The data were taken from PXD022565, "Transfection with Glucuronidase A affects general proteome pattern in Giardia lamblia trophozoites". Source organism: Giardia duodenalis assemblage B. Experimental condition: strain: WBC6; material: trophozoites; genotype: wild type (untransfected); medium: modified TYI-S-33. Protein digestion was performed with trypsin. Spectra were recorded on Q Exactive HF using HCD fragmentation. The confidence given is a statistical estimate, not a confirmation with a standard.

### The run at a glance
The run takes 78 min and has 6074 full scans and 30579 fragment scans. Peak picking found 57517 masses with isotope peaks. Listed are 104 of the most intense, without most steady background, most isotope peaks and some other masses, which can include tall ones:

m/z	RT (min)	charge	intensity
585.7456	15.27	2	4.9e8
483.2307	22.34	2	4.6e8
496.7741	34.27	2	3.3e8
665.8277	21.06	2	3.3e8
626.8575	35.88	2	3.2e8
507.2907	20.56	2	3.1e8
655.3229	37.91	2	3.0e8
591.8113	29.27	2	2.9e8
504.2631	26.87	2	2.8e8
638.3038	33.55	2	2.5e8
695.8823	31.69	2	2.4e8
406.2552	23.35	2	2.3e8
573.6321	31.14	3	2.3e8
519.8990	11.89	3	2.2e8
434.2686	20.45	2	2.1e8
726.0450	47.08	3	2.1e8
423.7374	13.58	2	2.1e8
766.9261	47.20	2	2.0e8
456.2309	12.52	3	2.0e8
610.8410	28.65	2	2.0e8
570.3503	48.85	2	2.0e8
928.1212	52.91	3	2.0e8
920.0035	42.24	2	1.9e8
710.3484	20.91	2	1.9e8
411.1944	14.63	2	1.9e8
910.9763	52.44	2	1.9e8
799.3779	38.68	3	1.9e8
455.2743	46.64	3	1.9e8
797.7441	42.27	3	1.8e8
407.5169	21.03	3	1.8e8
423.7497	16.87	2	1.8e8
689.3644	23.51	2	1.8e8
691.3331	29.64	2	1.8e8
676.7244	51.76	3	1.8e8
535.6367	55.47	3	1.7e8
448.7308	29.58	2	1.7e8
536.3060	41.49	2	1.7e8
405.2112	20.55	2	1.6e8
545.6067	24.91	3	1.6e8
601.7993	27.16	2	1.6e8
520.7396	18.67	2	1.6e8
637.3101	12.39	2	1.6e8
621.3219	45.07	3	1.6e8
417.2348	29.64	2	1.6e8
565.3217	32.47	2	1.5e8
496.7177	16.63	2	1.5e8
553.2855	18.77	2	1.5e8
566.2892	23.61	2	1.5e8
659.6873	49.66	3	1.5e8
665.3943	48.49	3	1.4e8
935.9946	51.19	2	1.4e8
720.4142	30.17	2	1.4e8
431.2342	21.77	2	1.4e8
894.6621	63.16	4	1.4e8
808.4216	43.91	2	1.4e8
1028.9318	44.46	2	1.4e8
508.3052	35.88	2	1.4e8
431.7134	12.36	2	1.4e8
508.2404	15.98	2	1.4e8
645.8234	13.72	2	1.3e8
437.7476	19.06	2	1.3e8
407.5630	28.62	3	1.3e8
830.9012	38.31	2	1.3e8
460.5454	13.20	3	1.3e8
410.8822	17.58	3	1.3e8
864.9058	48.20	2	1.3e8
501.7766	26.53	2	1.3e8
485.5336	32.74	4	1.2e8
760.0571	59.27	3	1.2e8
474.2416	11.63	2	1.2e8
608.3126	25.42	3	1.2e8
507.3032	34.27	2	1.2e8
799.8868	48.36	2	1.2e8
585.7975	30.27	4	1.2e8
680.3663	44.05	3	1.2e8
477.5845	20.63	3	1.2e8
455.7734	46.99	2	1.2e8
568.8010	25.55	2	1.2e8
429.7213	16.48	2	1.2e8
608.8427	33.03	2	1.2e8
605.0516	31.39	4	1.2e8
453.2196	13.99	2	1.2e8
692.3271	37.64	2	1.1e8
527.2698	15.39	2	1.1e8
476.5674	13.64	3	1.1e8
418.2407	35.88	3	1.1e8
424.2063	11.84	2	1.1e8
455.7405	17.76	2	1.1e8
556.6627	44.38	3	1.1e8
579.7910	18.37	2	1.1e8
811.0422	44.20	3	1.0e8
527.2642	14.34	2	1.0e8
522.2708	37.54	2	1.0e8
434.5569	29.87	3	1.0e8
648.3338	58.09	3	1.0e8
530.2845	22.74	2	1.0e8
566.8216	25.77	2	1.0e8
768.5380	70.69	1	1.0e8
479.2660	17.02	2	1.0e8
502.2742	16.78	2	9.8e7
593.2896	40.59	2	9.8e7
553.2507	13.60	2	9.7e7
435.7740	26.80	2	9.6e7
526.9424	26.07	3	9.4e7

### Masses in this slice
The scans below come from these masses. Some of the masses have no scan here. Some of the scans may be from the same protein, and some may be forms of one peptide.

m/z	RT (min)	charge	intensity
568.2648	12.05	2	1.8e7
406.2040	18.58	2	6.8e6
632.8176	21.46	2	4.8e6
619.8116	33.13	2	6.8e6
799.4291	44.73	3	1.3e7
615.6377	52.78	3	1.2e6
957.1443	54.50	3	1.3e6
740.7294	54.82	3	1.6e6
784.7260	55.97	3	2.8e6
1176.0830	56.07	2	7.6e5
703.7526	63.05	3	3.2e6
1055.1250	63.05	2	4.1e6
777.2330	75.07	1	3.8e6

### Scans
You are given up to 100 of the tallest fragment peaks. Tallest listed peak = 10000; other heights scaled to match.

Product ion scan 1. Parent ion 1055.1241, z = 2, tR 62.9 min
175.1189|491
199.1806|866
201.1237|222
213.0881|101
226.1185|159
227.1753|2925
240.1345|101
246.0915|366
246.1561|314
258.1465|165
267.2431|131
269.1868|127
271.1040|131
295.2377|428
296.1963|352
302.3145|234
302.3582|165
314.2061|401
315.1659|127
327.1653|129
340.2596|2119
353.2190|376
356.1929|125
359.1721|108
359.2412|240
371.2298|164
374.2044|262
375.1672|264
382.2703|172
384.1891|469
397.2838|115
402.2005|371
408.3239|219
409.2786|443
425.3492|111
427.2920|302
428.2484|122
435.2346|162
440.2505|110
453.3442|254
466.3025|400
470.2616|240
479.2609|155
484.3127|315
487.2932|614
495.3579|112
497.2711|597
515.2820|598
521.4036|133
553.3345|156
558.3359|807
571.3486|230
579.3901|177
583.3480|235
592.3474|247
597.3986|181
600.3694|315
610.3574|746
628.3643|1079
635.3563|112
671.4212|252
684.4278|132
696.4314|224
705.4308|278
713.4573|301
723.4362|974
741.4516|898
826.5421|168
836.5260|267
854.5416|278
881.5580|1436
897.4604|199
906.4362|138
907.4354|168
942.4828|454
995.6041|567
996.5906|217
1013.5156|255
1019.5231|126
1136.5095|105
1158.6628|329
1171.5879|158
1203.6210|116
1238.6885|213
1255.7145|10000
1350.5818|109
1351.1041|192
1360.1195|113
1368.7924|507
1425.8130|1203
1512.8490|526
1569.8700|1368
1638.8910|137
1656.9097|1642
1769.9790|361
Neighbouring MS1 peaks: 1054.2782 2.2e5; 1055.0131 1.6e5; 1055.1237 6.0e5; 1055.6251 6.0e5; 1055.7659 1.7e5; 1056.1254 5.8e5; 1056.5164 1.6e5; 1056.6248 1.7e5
Top hit: ILLLSGSGLPYNPLLAQIAR, 99%
Fragment annotation:
y1: 175.1189
a2: 199.1806
internal LS: 201.1237
b2: 227.1753
internal LSG-H2O: 240.1345
y2: 246.1561
internal LSG: 258.1465
internal LLS-H2O: 296.1963
internal LLS: 314.2061
internal GSGL: 315.1659
b3: 340.2596
y3: 359.2412
internal LLSG: 371.2298
internal LPY: 374.2044
internal PYN: 375.1672
a4: 425.3492
internal LLLS: 427.2920
b4: 453.3442
y4: 487.2932
y5: 558.3359
b6-H2O: 579.3901
b6: 597.3986
y11++: 628.3643
y6: 671.4212
b7: 684.4278
a8: 713.4573
b8-H2O: 723.4362
b8: 741.4516
a9: 826.5421
b9-H2O: 836.5260
b9: 854.5416
y8: 881.5580
y9: 995.6041
y10: 1158.6628
y11-NH3: 1238.6885
y11: 1255.7145
y12: 1368.7924
y13: 1425.8130
y14: 1512.8490
y15: 1569.8700
y16-H2O: 1638.8910
y16: 1656.9097
y17: 1769.9790

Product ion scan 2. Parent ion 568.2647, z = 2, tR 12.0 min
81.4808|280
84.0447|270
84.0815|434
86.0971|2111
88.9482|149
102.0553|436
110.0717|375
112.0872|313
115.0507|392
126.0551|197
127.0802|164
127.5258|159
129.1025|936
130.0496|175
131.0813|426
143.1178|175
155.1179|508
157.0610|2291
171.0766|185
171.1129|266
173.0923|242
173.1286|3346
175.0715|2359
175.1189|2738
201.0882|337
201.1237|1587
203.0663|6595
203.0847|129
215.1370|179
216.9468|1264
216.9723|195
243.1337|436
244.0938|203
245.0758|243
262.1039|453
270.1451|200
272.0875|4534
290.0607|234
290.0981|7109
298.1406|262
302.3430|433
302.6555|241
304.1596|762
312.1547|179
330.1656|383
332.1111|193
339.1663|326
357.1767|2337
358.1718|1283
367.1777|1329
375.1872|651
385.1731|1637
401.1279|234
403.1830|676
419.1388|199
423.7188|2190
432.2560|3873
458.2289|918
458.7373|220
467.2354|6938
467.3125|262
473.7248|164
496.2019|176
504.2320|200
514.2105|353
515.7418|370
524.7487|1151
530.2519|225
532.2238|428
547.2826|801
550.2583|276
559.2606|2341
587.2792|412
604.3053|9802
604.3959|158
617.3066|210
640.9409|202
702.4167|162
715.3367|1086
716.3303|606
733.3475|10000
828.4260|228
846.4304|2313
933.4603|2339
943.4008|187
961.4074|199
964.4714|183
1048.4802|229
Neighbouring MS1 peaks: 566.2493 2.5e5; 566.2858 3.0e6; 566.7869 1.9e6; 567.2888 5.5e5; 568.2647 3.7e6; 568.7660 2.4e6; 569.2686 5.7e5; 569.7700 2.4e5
Top hit: SDSLEGDKER, 99%
Fragment annotation:
E-H2O immonium: 84.0447
K-NH3 immonium: 84.0815
L/I immonium: 86.0971
E immonium: 102.0553
R-NH3 immonium: 112.0872
internal SL-CO: 173.1286
a2: 175.0715
y1: 175.1189
internal SL: 201.1237
b2: 203.0663
internal LE-CO: 215.1370
internal LE: 243.1337
a3: 262.1039
b3-H2O: 272.0875
b3: 290.0981
y5++: 302.6555
y2: 304.1596
internal SLE-H2O: 312.1547
internal SLE: 330.1656
y6-H2O++: 358.1718
y6++: 367.1777
a4: 375.1872
b4-H2O: 385.1731
b4: 403.1830
y7++: 423.7188
y3: 432.2560
y8-H2O++: 458.2289
y8++: 467.2354
a5: 504.2320
b5-H2O: 514.2105
y9-H2O++: 515.7418
y9++: 524.7487
y4-NH3: 530.2519
b5: 532.2238
y4: 547.2826
precursor-H2O++: 559.2606
y5-NH3: 587.2792
y5: 604.3053
y6-H2O: 715.3367
y6: 733.3475
y7-H2O: 828.4260
y7: 846.4304
y8: 933.4603
b9-H2O: 943.4008
b9: 961.4074
y9: 1048.4802

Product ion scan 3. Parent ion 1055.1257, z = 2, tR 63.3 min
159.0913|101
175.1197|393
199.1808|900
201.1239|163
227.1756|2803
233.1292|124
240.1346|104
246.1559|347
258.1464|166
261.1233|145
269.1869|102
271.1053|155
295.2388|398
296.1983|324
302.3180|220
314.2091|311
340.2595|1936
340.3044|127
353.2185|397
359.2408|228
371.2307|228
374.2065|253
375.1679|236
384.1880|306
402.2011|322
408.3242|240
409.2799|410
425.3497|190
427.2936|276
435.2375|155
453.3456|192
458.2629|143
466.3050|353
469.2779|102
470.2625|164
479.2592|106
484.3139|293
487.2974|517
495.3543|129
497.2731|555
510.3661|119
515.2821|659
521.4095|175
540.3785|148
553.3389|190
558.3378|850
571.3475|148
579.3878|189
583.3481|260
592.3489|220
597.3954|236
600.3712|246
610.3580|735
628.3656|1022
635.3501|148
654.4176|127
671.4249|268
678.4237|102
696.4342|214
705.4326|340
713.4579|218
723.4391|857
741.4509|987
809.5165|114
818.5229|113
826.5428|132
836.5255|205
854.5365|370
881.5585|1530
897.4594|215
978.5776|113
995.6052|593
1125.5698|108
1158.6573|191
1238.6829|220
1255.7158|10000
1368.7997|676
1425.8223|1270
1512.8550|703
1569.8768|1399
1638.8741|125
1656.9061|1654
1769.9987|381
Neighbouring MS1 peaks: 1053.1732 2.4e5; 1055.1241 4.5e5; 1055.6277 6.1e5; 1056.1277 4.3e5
The same precursor as scan 1 and at about the same time. Recurring here: that scan's y11, y11++, y12, y13, y14, y15, y16 and y17.
Top hit: ILLLSGSGLPYNPLLAQIAR, 99%
Fragment annotation:
y1: 175.1197
a2: 199.1808
internal LS: 201.1239
b2: 227.1756
internal PY-CO: 233.1292
internal LSG-H2O: 240.1346
y2: 246.1559
internal LSG: 258.1464
internal PY: 261.1233
internal LLS-H2O: 296.1983
internal LLS: 314.2091
b3: 340.2595
y3: 359.2408
internal LLSG: 371.2307
internal LPY: 374.2065
internal PYN: 375.1679
a4: 425.3497
internal LLLS: 427.2936
b4: 453.3456
y4: 487.2974
b5: 540.3785
y5: 558.3378
b6-H2O: 579.3878
b6: 597.3954
y11++: 628.3656
y6: 671.4249
a8: 713.4579
b8-H2O: 723.4391
b8: 741.4509
a9: 826.5428
b9-H2O: 836.5255
b9: 854.5365
y8: 881.5585
y9-NH3: 978.5776
y9: 995.6052
y10: 1158.6573
y11-NH3: 1238.6829
y11: 1255.7158
y12: 1368.7997
y13: 1425.8223
y14: 1512.8550
y15: 1569.8768
y16: 1656.9061
y17: 1769.9987

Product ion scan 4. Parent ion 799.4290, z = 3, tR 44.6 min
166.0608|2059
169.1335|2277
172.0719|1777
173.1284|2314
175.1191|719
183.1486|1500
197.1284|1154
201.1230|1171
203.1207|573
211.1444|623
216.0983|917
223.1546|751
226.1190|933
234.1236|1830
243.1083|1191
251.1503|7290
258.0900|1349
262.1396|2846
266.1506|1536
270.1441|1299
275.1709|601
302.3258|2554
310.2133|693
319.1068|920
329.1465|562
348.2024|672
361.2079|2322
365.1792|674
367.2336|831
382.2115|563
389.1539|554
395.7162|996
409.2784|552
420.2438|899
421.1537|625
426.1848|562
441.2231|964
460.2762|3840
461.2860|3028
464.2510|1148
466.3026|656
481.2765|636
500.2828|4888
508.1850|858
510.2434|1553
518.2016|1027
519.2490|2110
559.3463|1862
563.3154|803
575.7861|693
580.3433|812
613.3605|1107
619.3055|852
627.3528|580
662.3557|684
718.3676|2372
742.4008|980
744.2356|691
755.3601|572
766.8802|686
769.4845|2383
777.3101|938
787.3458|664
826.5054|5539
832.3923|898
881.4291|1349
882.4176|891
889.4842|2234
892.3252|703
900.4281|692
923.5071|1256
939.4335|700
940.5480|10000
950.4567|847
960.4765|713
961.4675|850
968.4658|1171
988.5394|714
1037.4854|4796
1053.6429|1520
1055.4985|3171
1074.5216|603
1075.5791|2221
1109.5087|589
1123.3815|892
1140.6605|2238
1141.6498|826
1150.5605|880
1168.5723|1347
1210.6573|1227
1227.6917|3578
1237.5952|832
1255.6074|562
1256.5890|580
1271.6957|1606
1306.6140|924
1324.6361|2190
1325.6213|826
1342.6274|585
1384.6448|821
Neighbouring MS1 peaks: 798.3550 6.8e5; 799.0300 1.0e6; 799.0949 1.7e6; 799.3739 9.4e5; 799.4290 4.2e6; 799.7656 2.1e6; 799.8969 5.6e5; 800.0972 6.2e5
Top hit: IHPLPC[Carbamidomethyl]YSSISSINGPIVVVDK as its M+1 isotope, 99%
Fragment annotation:
internal NG: 172.0719
internal SI-CO: 173.1284
internal PL-CO: 183.1486
internal SI: 201.1230
internal PL: 211.1444
a2: 223.1546
b2: 251.1503
internal PC[Carbamidomethyl]: 258.0900
y2: 262.1396
internal PIV: 310.2133
b3: 348.2024
y3: 361.2079
internal GPIV: 367.2336
internal INGP: 382.2115
internal PIVV: 409.2784
internal PC[Carbamidomethyl]Y: 421.1537
b7++: 441.2231
y4: 460.2762
b4: 461.2860
internal PC[Carbamidomethyl]YS: 508.1850
b9-H2O++: 519.2490
y5: 559.3463
b10-H2O++: 575.7861
b11-H2O++: 619.3055
b6: 718.3676
y7: 769.4845
y8: 826.5054
b7: 881.4291
y9-NH3: 923.5071
y9: 940.5480
b8-H2O: 950.4567
b8: 968.4658
b9-H2O: 1037.4854
y10: 1053.6429
b9: 1055.4985
y11: 1140.6605
b10-H2O: 1150.5605
b10: 1168.5723
y12-NH3: 1210.6573
y12: 1227.6917
b11-H2O: 1237.5952
b11: 1255.6074
b12-H2O: 1324.6361
b12: 1342.6274

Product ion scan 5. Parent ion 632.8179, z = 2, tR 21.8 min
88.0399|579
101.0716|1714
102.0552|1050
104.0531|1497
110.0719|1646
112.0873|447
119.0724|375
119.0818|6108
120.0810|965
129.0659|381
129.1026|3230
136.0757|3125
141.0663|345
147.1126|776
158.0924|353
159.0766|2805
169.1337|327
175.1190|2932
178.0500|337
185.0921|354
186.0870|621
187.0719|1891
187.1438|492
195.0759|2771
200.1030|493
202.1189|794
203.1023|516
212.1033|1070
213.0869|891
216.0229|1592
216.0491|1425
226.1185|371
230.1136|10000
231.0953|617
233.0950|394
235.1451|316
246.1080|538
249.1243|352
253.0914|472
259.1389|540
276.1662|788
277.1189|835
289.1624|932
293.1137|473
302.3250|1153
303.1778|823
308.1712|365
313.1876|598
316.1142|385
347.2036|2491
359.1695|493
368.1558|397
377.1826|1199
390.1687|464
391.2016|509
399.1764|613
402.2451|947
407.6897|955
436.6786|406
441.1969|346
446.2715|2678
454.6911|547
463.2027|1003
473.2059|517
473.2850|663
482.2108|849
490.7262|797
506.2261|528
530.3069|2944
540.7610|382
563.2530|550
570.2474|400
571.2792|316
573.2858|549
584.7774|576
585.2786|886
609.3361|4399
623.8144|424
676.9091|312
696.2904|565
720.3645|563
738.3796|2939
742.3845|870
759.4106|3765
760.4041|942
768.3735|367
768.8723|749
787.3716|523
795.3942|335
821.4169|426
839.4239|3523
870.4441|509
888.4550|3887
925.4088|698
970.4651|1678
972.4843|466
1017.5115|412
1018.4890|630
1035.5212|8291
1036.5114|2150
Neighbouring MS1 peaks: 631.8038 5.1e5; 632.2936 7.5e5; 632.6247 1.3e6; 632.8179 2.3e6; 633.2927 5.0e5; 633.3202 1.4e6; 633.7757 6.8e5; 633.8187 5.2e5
Top hit: TQFEQTGALNR, 99%
Fragment annotation:
Q immonium: 101.0716
E immonium: 102.0552
R-NH3 immonium: 112.0873
F immonium: 120.0810
y1-NH3: 158.0924
y1: 175.1190
a2: 202.1189
b2-H2O: 212.1033
b2-NH3: 213.0869
b2: 230.1136
y2: 289.1624
b3-H2O: 359.1695
b3: 377.1826
y3: 402.2451
y4: 473.2850
b4: 506.2261
y5: 530.3069
y10-H2O++: 573.2858
precursor-H2O++: 623.8144
y7-NH3: 742.3845
y7: 759.4106
y8-H2O: 870.4441
y8: 888.4550
y9-H2O: 1017.5115
y9-NH3: 1018.4890
y9: 1035.5212
Likely co-fragmented peptide: DAEKHDTQMTEYVATR (3+, m/z 632.29): b2 187.0719, y2 276.1662, b3 316.1142, y3 347.2036, y4 446.2715, y5 609.3361, y6 738.3796, y7 839.4239, b8 925.4088, y8 970.4651

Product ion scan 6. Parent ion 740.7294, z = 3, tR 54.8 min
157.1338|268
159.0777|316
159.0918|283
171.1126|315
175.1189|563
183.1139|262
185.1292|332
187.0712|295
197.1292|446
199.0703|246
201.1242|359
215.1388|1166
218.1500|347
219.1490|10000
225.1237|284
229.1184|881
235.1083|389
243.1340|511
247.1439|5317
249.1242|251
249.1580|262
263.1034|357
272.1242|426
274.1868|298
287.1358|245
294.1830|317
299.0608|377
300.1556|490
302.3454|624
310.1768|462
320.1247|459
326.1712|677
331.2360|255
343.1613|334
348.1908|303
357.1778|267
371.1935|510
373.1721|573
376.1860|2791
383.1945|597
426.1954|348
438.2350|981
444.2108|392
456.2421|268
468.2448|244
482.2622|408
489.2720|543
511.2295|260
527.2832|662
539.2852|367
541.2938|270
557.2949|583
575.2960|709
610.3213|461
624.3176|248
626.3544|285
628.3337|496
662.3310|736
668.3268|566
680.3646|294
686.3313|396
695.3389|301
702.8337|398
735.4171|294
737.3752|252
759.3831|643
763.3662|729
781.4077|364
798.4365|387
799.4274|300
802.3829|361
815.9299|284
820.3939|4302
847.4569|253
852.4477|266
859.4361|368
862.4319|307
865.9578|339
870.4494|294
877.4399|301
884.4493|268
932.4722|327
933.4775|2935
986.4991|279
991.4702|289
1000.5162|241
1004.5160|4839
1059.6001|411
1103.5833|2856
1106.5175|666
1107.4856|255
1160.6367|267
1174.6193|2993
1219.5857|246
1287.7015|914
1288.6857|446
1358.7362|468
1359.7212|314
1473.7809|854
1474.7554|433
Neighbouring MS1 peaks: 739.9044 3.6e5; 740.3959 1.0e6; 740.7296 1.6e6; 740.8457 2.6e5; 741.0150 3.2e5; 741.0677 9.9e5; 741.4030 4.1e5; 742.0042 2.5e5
Top hit: none found
Some peaks fit a peptide that may have been co-isolated: FVELTGVDALAVAIGTSHGAYK (3+, m/z 740.40): b2 247.1439, y2 310.1768, b3 376.1860, y4 438.2350, b4 489.2720, y5 575.2960, y8 820.3939, b9 932.4722, y9 933.4775, y10 1004.5160, y11 1103.5833, y12 1174.6193, y13 1287.7015, y14 1358.7362

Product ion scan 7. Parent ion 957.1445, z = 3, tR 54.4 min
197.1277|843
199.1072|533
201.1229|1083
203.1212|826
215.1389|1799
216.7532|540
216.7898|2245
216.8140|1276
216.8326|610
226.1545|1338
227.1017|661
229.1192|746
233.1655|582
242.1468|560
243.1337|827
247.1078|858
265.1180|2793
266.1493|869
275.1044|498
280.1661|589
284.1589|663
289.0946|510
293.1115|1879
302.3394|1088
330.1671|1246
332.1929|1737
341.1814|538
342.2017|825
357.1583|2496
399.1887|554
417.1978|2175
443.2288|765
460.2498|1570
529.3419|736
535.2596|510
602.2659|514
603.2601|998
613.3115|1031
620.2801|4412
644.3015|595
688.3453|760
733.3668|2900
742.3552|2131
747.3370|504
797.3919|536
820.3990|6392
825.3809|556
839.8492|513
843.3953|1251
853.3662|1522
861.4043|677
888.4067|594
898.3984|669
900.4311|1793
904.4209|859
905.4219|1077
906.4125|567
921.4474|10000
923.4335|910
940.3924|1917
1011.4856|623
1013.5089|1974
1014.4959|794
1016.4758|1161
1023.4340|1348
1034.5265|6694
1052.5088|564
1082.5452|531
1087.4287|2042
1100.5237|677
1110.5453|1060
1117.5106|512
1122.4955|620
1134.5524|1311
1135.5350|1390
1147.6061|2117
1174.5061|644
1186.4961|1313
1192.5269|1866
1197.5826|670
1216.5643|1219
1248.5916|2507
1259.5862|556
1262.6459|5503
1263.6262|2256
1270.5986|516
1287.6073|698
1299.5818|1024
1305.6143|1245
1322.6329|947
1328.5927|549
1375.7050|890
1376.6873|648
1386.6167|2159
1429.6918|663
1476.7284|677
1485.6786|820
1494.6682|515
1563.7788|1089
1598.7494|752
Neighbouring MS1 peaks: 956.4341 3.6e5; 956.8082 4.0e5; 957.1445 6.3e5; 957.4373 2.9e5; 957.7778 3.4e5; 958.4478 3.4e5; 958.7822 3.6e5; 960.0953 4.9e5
Top hit: EYPKNC[Carbamidomethyl]LETGISTIDILTSIC[Carbamidomethyl]QGQK as its M+1 isotope, 99%
Fragment annotation:
internal TI-H2O: 197.1277
internal IS: 201.1229
internal TI: 215.1389
internal PK: 226.1545
internal ID: 229.1192
internal LE: 243.1337
a2: 265.1180
b2-H2O: 275.1044
internal C[Carbamidomethyl]Q: 289.0946
b2: 293.1115
internal TID: 330.1671
y3: 332.1929
internal IDI: 342.2017
internal STID: 417.1978
y4-NH3: 443.2288
y4: 460.2498
y5-NH3: 603.2601
internal PKNC[Carbamidomethyl]L: 613.3115
y5: 620.2801
b11-H2O++: 644.3015
y6: 733.3668
internal PKNC[Carbamidomethyl]LE: 742.3552
b13++: 747.3370
y7: 820.3990
b15++: 861.4043
b7-NH3: 888.4067
y8-NH3: 904.4209
b7: 905.4219
y8: 921.4474
y9: 1034.5265
y20-NH3++: 1110.5453
b9-H2O: 1117.5106
y10: 1147.6061
b10-H2O: 1174.5061
b10: 1192.5269
y11: 1262.6459
b11-H2O: 1287.6073
b11: 1305.6143
y12: 1375.7050
y14: 1563.7788

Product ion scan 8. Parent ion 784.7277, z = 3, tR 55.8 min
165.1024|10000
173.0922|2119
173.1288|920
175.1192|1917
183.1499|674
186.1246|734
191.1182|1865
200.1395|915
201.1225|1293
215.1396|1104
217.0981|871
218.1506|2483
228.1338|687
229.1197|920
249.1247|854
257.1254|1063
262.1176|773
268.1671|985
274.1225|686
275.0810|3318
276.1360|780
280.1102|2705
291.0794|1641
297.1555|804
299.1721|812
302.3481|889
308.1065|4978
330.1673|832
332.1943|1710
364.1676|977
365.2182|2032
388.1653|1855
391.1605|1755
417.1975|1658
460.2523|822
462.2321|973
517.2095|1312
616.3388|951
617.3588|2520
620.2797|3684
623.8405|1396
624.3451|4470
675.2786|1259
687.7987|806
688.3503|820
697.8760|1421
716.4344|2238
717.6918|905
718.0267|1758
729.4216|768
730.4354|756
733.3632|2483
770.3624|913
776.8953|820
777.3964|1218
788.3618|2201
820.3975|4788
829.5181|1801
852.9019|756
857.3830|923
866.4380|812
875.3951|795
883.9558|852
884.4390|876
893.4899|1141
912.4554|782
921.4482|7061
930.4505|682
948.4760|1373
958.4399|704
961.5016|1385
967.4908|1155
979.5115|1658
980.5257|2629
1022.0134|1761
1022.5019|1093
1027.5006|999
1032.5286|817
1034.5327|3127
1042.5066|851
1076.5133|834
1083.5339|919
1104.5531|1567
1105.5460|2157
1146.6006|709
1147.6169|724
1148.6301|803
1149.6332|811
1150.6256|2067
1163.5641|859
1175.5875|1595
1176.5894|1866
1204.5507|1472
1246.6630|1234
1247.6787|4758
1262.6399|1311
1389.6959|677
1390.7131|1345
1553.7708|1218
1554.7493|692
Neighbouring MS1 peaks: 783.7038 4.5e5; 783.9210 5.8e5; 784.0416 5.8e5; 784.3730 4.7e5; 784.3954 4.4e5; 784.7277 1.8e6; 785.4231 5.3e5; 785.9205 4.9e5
Top hit: NC[Carbamidomethyl]LETGISTIDILTSIC[Carbamidomethyl]QGQK as its M+1 isotope, 99%
Fragment annotation:
b2: 275.0810
internal TID: 330.1673
y3: 332.1943
b3: 388.1653
internal STID: 417.1975
y4: 460.2523
b4: 517.2095
y5: 620.2797
b6: 675.2786
y6: 733.3632
b7: 788.3618
y7: 820.3975
b8-H2O: 857.3830
b8: 875.3951
y8: 921.4482
b9-H2O: 958.4399
y9: 1034.5327
y10: 1147.6169
y10 isotope: 1148.6301
y10 2nd isotope: 1149.6332
b11: 1204.5507
y11: 1262.6399

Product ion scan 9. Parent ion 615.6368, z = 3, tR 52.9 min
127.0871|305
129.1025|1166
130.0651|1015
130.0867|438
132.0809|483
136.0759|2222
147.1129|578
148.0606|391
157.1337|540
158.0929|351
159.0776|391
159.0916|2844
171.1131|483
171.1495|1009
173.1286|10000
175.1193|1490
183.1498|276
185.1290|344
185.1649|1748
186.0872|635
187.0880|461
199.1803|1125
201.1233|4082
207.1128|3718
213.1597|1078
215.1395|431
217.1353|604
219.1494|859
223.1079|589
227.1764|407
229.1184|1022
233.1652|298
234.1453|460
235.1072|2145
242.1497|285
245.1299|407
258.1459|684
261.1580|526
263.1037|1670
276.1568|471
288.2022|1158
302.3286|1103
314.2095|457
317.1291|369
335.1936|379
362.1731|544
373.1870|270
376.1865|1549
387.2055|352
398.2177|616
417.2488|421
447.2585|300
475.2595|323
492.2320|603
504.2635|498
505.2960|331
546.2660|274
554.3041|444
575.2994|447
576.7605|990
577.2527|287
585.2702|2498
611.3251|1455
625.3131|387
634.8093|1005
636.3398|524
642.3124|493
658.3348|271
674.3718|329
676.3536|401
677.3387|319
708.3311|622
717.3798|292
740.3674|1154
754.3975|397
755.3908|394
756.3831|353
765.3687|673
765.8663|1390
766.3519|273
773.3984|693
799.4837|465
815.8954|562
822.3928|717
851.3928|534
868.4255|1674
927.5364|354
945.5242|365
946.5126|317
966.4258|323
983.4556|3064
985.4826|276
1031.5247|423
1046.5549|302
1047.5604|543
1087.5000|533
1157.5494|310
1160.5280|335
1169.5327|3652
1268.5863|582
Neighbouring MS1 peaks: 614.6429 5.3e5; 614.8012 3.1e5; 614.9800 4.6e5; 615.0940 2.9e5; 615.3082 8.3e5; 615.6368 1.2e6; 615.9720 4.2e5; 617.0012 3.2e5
Top hit: SLLDFVWDQEGHELR as its M+1 isotope, 99%
Fragment annotation:
y1-NH3: 158.0929
W immonium: 159.0916
a2: 173.1286
y1: 175.1193
internal LL-CO: 199.1803
b2: 201.1233
internal LL: 227.1764
internal LD: 229.1184
internal DF-CO: 235.1072
internal DF: 263.1037
y2: 288.2022
b3: 314.2095
y6-NH3++: 362.1731
internal LDF: 376.1865
y3: 417.2488
y8++: 492.2320
y4: 554.3041
y9-NH3++: 576.7605
y9++: 585.2702
y5: 611.3251
y10++: 634.8093
y11++: 708.3311
y6: 740.3674
y13++: 822.3928
y7-NH3: 851.3928
y7: 868.4255
y8-NH3: 966.4258
y8: 983.4556
b9-NH3: 1087.5000
y9: 1169.5327
y10: 1268.5863

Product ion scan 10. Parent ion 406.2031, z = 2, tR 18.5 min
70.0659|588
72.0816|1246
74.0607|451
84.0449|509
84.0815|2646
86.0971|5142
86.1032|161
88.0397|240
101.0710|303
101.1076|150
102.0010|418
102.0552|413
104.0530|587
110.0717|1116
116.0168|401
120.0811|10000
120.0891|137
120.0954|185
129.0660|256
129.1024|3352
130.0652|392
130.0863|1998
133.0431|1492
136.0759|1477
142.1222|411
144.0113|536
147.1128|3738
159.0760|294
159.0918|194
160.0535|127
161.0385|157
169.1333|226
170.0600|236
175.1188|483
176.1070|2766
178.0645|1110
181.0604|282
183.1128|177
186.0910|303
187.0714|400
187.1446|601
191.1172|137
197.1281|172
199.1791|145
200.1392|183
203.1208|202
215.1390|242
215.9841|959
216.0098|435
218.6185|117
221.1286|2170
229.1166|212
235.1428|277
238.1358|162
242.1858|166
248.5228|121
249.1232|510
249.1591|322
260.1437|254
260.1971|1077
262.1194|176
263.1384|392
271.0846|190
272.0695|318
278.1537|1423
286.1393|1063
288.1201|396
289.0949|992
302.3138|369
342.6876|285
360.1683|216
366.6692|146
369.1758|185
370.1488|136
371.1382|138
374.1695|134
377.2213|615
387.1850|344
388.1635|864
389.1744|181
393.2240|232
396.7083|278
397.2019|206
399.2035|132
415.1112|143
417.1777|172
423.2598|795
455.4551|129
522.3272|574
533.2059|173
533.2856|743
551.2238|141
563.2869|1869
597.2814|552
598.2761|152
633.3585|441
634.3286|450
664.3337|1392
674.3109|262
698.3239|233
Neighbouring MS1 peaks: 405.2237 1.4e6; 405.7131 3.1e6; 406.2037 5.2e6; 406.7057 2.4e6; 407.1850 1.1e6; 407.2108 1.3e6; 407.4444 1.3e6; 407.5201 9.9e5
Top hit: FTGEVMK, 99%
Fragment annotation:
V immonium: 72.0816
T immonium: 74.0607
E-H2O immonium: 84.0449
K-NH3 immonium: 84.0815
K immonium: 101.1076
E immonium: 102.0552
M immonium: 104.0530
F immonium: 120.0811
y1-H2O: 129.1024
y1-NH3: 130.0863
y1: 147.1128
a2: 221.1286
b2: 249.1232
y2-H2O: 260.1437
y2: 278.1537
internal GEV: 286.1393
internal TGE: 288.1201
y3: 377.2213
internal TGEV: 387.1850
precursor-H2O++: 397.2019
b4-H2O: 417.1777
y5: 563.2869
y6: 664.3337

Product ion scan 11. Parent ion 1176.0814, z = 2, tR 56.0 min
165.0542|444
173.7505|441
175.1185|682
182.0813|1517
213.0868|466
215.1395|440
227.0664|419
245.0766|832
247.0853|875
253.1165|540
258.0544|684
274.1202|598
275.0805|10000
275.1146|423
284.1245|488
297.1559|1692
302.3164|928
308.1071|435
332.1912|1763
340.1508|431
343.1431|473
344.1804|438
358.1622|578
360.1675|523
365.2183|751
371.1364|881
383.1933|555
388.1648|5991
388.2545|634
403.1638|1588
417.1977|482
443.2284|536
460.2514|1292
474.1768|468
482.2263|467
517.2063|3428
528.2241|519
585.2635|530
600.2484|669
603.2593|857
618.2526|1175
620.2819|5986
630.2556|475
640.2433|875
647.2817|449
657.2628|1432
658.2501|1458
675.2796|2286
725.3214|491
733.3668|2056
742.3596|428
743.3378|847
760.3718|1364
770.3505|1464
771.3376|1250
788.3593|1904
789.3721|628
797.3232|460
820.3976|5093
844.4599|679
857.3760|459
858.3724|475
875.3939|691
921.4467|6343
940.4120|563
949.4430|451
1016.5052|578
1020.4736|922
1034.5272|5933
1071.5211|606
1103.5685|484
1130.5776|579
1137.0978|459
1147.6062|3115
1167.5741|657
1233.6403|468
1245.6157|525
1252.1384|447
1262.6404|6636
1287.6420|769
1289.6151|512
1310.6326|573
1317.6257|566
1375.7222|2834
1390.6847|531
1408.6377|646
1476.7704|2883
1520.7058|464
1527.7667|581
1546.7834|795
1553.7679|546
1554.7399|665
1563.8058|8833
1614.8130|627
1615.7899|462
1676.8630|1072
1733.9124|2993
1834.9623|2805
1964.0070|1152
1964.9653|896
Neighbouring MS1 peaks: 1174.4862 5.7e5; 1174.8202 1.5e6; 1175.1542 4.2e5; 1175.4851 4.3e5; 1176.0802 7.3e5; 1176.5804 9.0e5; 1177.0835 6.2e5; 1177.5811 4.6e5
Top hit: NC[Carbamidomethyl]LETGISTIDILTSIC[Carbamidomethyl]QGQK, 99%
Fragment annotation:
internal TI: 215.1395
a2: 247.0853
b2-NH3: 258.0544
internal C[Carbamidomethyl]L: 274.1202
b2: 275.0805
y3: 332.1912
internal LET: 344.1804
a3: 360.1675
b3-NH3: 371.1364
b3: 388.1648
internal C[Carbamidomethyl]LE: 403.1638
internal STID: 417.1977
y4-NH3: 443.2284
y4: 460.2514
internal C[Carbamidomethyl]QGQ: 474.1768
b4: 517.2063
b5-H2O: 600.2484
y5-NH3: 603.2593
b5: 618.2526
y5: 620.2819
a6: 647.2817
b6-H2O: 657.2628
b6-NH3: 658.2501
b6: 675.2796
y6: 733.3668
b7-H2O: 770.3505
b7-NH3: 771.3376
b7: 788.3593
y7: 820.3976
b8-H2O: 857.3760
b8-NH3: 858.3724
b8: 875.3939
y8: 921.4467
y9: 1034.5272
b10-H2O: 1071.5211
y10-NH3: 1130.5776
y10: 1147.6062
precursor-NH3++: 1167.5741
y11-NH3: 1245.6157
y11: 1262.6404
b12: 1317.6257
y12: 1375.7222
y13: 1476.7704
y14-NH3: 1546.7834
y14: 1563.8058
y16: 1733.9124
y17: 1834.9623
y18: 1964.0070

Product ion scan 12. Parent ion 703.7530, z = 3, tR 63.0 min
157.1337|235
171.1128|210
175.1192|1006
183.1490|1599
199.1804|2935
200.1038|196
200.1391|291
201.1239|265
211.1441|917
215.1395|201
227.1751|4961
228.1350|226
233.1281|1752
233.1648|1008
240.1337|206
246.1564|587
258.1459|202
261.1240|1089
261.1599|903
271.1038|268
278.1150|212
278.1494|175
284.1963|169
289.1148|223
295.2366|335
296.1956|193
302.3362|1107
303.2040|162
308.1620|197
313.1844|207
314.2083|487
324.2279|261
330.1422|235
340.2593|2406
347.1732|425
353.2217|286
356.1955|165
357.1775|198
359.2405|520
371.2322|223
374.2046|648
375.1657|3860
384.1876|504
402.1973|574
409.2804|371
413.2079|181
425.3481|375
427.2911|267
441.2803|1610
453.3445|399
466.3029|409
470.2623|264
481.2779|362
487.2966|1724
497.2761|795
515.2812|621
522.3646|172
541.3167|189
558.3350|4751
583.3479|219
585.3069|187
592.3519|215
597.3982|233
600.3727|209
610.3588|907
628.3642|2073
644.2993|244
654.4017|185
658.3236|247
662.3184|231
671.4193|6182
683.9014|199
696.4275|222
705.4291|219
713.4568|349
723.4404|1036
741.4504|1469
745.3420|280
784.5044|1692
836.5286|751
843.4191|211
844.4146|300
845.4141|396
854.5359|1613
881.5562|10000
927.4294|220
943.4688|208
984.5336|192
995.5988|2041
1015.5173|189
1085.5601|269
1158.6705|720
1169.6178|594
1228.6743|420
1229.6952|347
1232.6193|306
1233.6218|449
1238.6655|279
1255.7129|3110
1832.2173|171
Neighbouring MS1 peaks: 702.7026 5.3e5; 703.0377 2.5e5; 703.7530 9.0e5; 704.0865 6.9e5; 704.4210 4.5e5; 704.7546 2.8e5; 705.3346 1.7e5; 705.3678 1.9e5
Same neutral mass as scan 3, at another charge and at about the same time. Recurring here: that scan's y4, y5, y6, y8, y9, y10, y11 and y11++.
Top hit: ILLLSGSGLPYNPLLAQIAR, 99%
Fragment annotation:
internal GL: 171.1128
y1: 175.1192
internal LP-CO: 183.1490
a2: 199.1804
internal AQ: 200.1038
internal LS: 201.1239
internal LP: 211.1441
b2: 227.1751
internal PY-CO: 233.1281
internal LSG-H2O: 240.1337
y2: 246.1564
internal LSG: 258.1459
internal PY: 261.1240
internal YN: 278.1150
internal SGSG: 289.1148
internal LLS-H2O: 296.1956
internal LAQ: 313.1844
internal LLS: 314.2083
internal PLL: 324.2279
b3: 340.2593
y3: 359.2405
internal LPY: 374.2046
internal PYN: 375.1657
a4: 425.3481
internal LLLS: 427.2911
y8++: 441.2803
b4: 453.3445
y4: 487.2966
b5-H2O: 522.3646
y5: 558.3350
internal PYNPL: 585.3069
b6: 597.3982
y11++: 628.3642
y6: 671.4193
a8: 713.4568
b8-H2O: 723.4404
b8: 741.4504
y7: 784.5044
b9-H2O: 836.5286
b9: 854.5359
y8: 881.5562
y9: 995.5988
y10: 1158.6705
y11: 1255.7129

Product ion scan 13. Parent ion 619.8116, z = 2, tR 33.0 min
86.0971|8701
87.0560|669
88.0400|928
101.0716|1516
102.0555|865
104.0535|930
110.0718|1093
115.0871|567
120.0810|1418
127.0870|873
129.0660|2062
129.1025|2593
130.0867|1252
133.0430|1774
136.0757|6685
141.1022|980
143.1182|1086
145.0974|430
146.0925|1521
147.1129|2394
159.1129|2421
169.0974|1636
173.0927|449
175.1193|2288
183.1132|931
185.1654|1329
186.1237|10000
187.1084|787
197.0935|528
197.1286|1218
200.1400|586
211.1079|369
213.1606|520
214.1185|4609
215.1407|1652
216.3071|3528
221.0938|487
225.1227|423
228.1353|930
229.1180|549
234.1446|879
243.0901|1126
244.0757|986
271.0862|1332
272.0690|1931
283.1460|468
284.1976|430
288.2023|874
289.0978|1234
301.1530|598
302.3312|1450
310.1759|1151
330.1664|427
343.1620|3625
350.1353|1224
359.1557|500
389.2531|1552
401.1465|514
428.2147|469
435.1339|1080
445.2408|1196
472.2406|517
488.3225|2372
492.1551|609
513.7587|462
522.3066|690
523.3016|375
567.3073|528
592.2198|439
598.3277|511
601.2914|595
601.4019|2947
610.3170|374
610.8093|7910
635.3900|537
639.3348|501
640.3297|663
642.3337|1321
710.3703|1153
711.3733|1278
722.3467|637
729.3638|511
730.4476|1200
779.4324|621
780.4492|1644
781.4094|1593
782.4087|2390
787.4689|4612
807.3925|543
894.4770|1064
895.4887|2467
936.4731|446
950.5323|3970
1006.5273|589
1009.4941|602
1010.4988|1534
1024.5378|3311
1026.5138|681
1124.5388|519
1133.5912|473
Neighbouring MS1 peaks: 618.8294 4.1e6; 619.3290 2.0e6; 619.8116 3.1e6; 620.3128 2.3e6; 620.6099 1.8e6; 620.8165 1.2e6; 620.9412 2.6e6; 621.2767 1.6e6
Top hit: QC[Carbamidomethyl]YGEIVTLR, 99%
Fragment annotation:
L/I immonium: 86.0971
a1: 101.0716
E immonium: 102.0555
C(cam) immonium: 133.0430
Y immonium: 136.0757
y1: 175.1193
b2-H2O: 271.0862
b2-NH3: 272.0690
y2: 288.2023
b2: 289.0978
internal YGE: 350.1353
y3: 389.2531
b3-NH3: 435.1339
y4: 488.3225
b4-NH3: 492.1551
y5: 601.4019
precursor-H2O++: 610.8093
y6: 730.4476
y7: 787.4689
y8: 950.5323

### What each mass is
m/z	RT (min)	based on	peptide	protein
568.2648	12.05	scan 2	SDSLEGDKER	-
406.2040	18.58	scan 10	FTGEVMK	Vacuolar ATP synthase subunit B (A0A132NZ60)
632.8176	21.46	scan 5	TQFEQTGALNR	Vacuolar ATP synthase subunit B (A0A132NZ60)
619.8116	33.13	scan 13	QC[Carbamidomethyl]YGEIVTLR	Vacuolar ATP synthase subunit B (A0A132NZ60)
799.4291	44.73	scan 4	IHPLPC[Carbamidomethyl]YSSISSINGPIVVVDK as its M+1 isotope	Vacuolar ATP synthase subunit B (A0A132NZ60)
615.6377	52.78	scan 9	SLLDFVWDQEGHELR as its M+1 isotope	-
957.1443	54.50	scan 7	EYPKNC[Carbamidomethyl]LETGISTIDILTSIC[Carbamidomethyl]QGQK as its M+1 isotope	Vacuolar ATP synthase subunit B (A0A132NZ60)
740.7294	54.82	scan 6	unknown	-
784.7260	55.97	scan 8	NC[Carbamidomethyl]LETGISTIDILTSIC[Carbamidomethyl]QGQK as its M+1 isotope	Vacuolar ATP synthase subunit B (A0A132NZ60)
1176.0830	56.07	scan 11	NC[Carbamidomethyl]LETGISTIDILTSIC[Carbamidomethyl]QGQK	Vacuolar ATP synthase subunit B (A0A132NZ60)
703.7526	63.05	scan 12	ILLLSGSGLPYNPLLAQIAR	Vacuolar ATP synthase subunit B (A0A132NZ60)
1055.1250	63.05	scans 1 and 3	ILLLSGSGLPYNPLLAQIAR	Vacuolar ATP synthase subunit B (A0A132NZ60)
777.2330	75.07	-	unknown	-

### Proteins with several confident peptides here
- Scans 1, 3, 4, 5, 7, 8, 10, 11, 12 and 13: 7 peptides of Vacuolar ATP synthase subunit B (QR46_0566, A0A132NZ60). These scans cover residues 13-34, 38-47, 87-93, 137-181 and 225-235 of its 498 residues.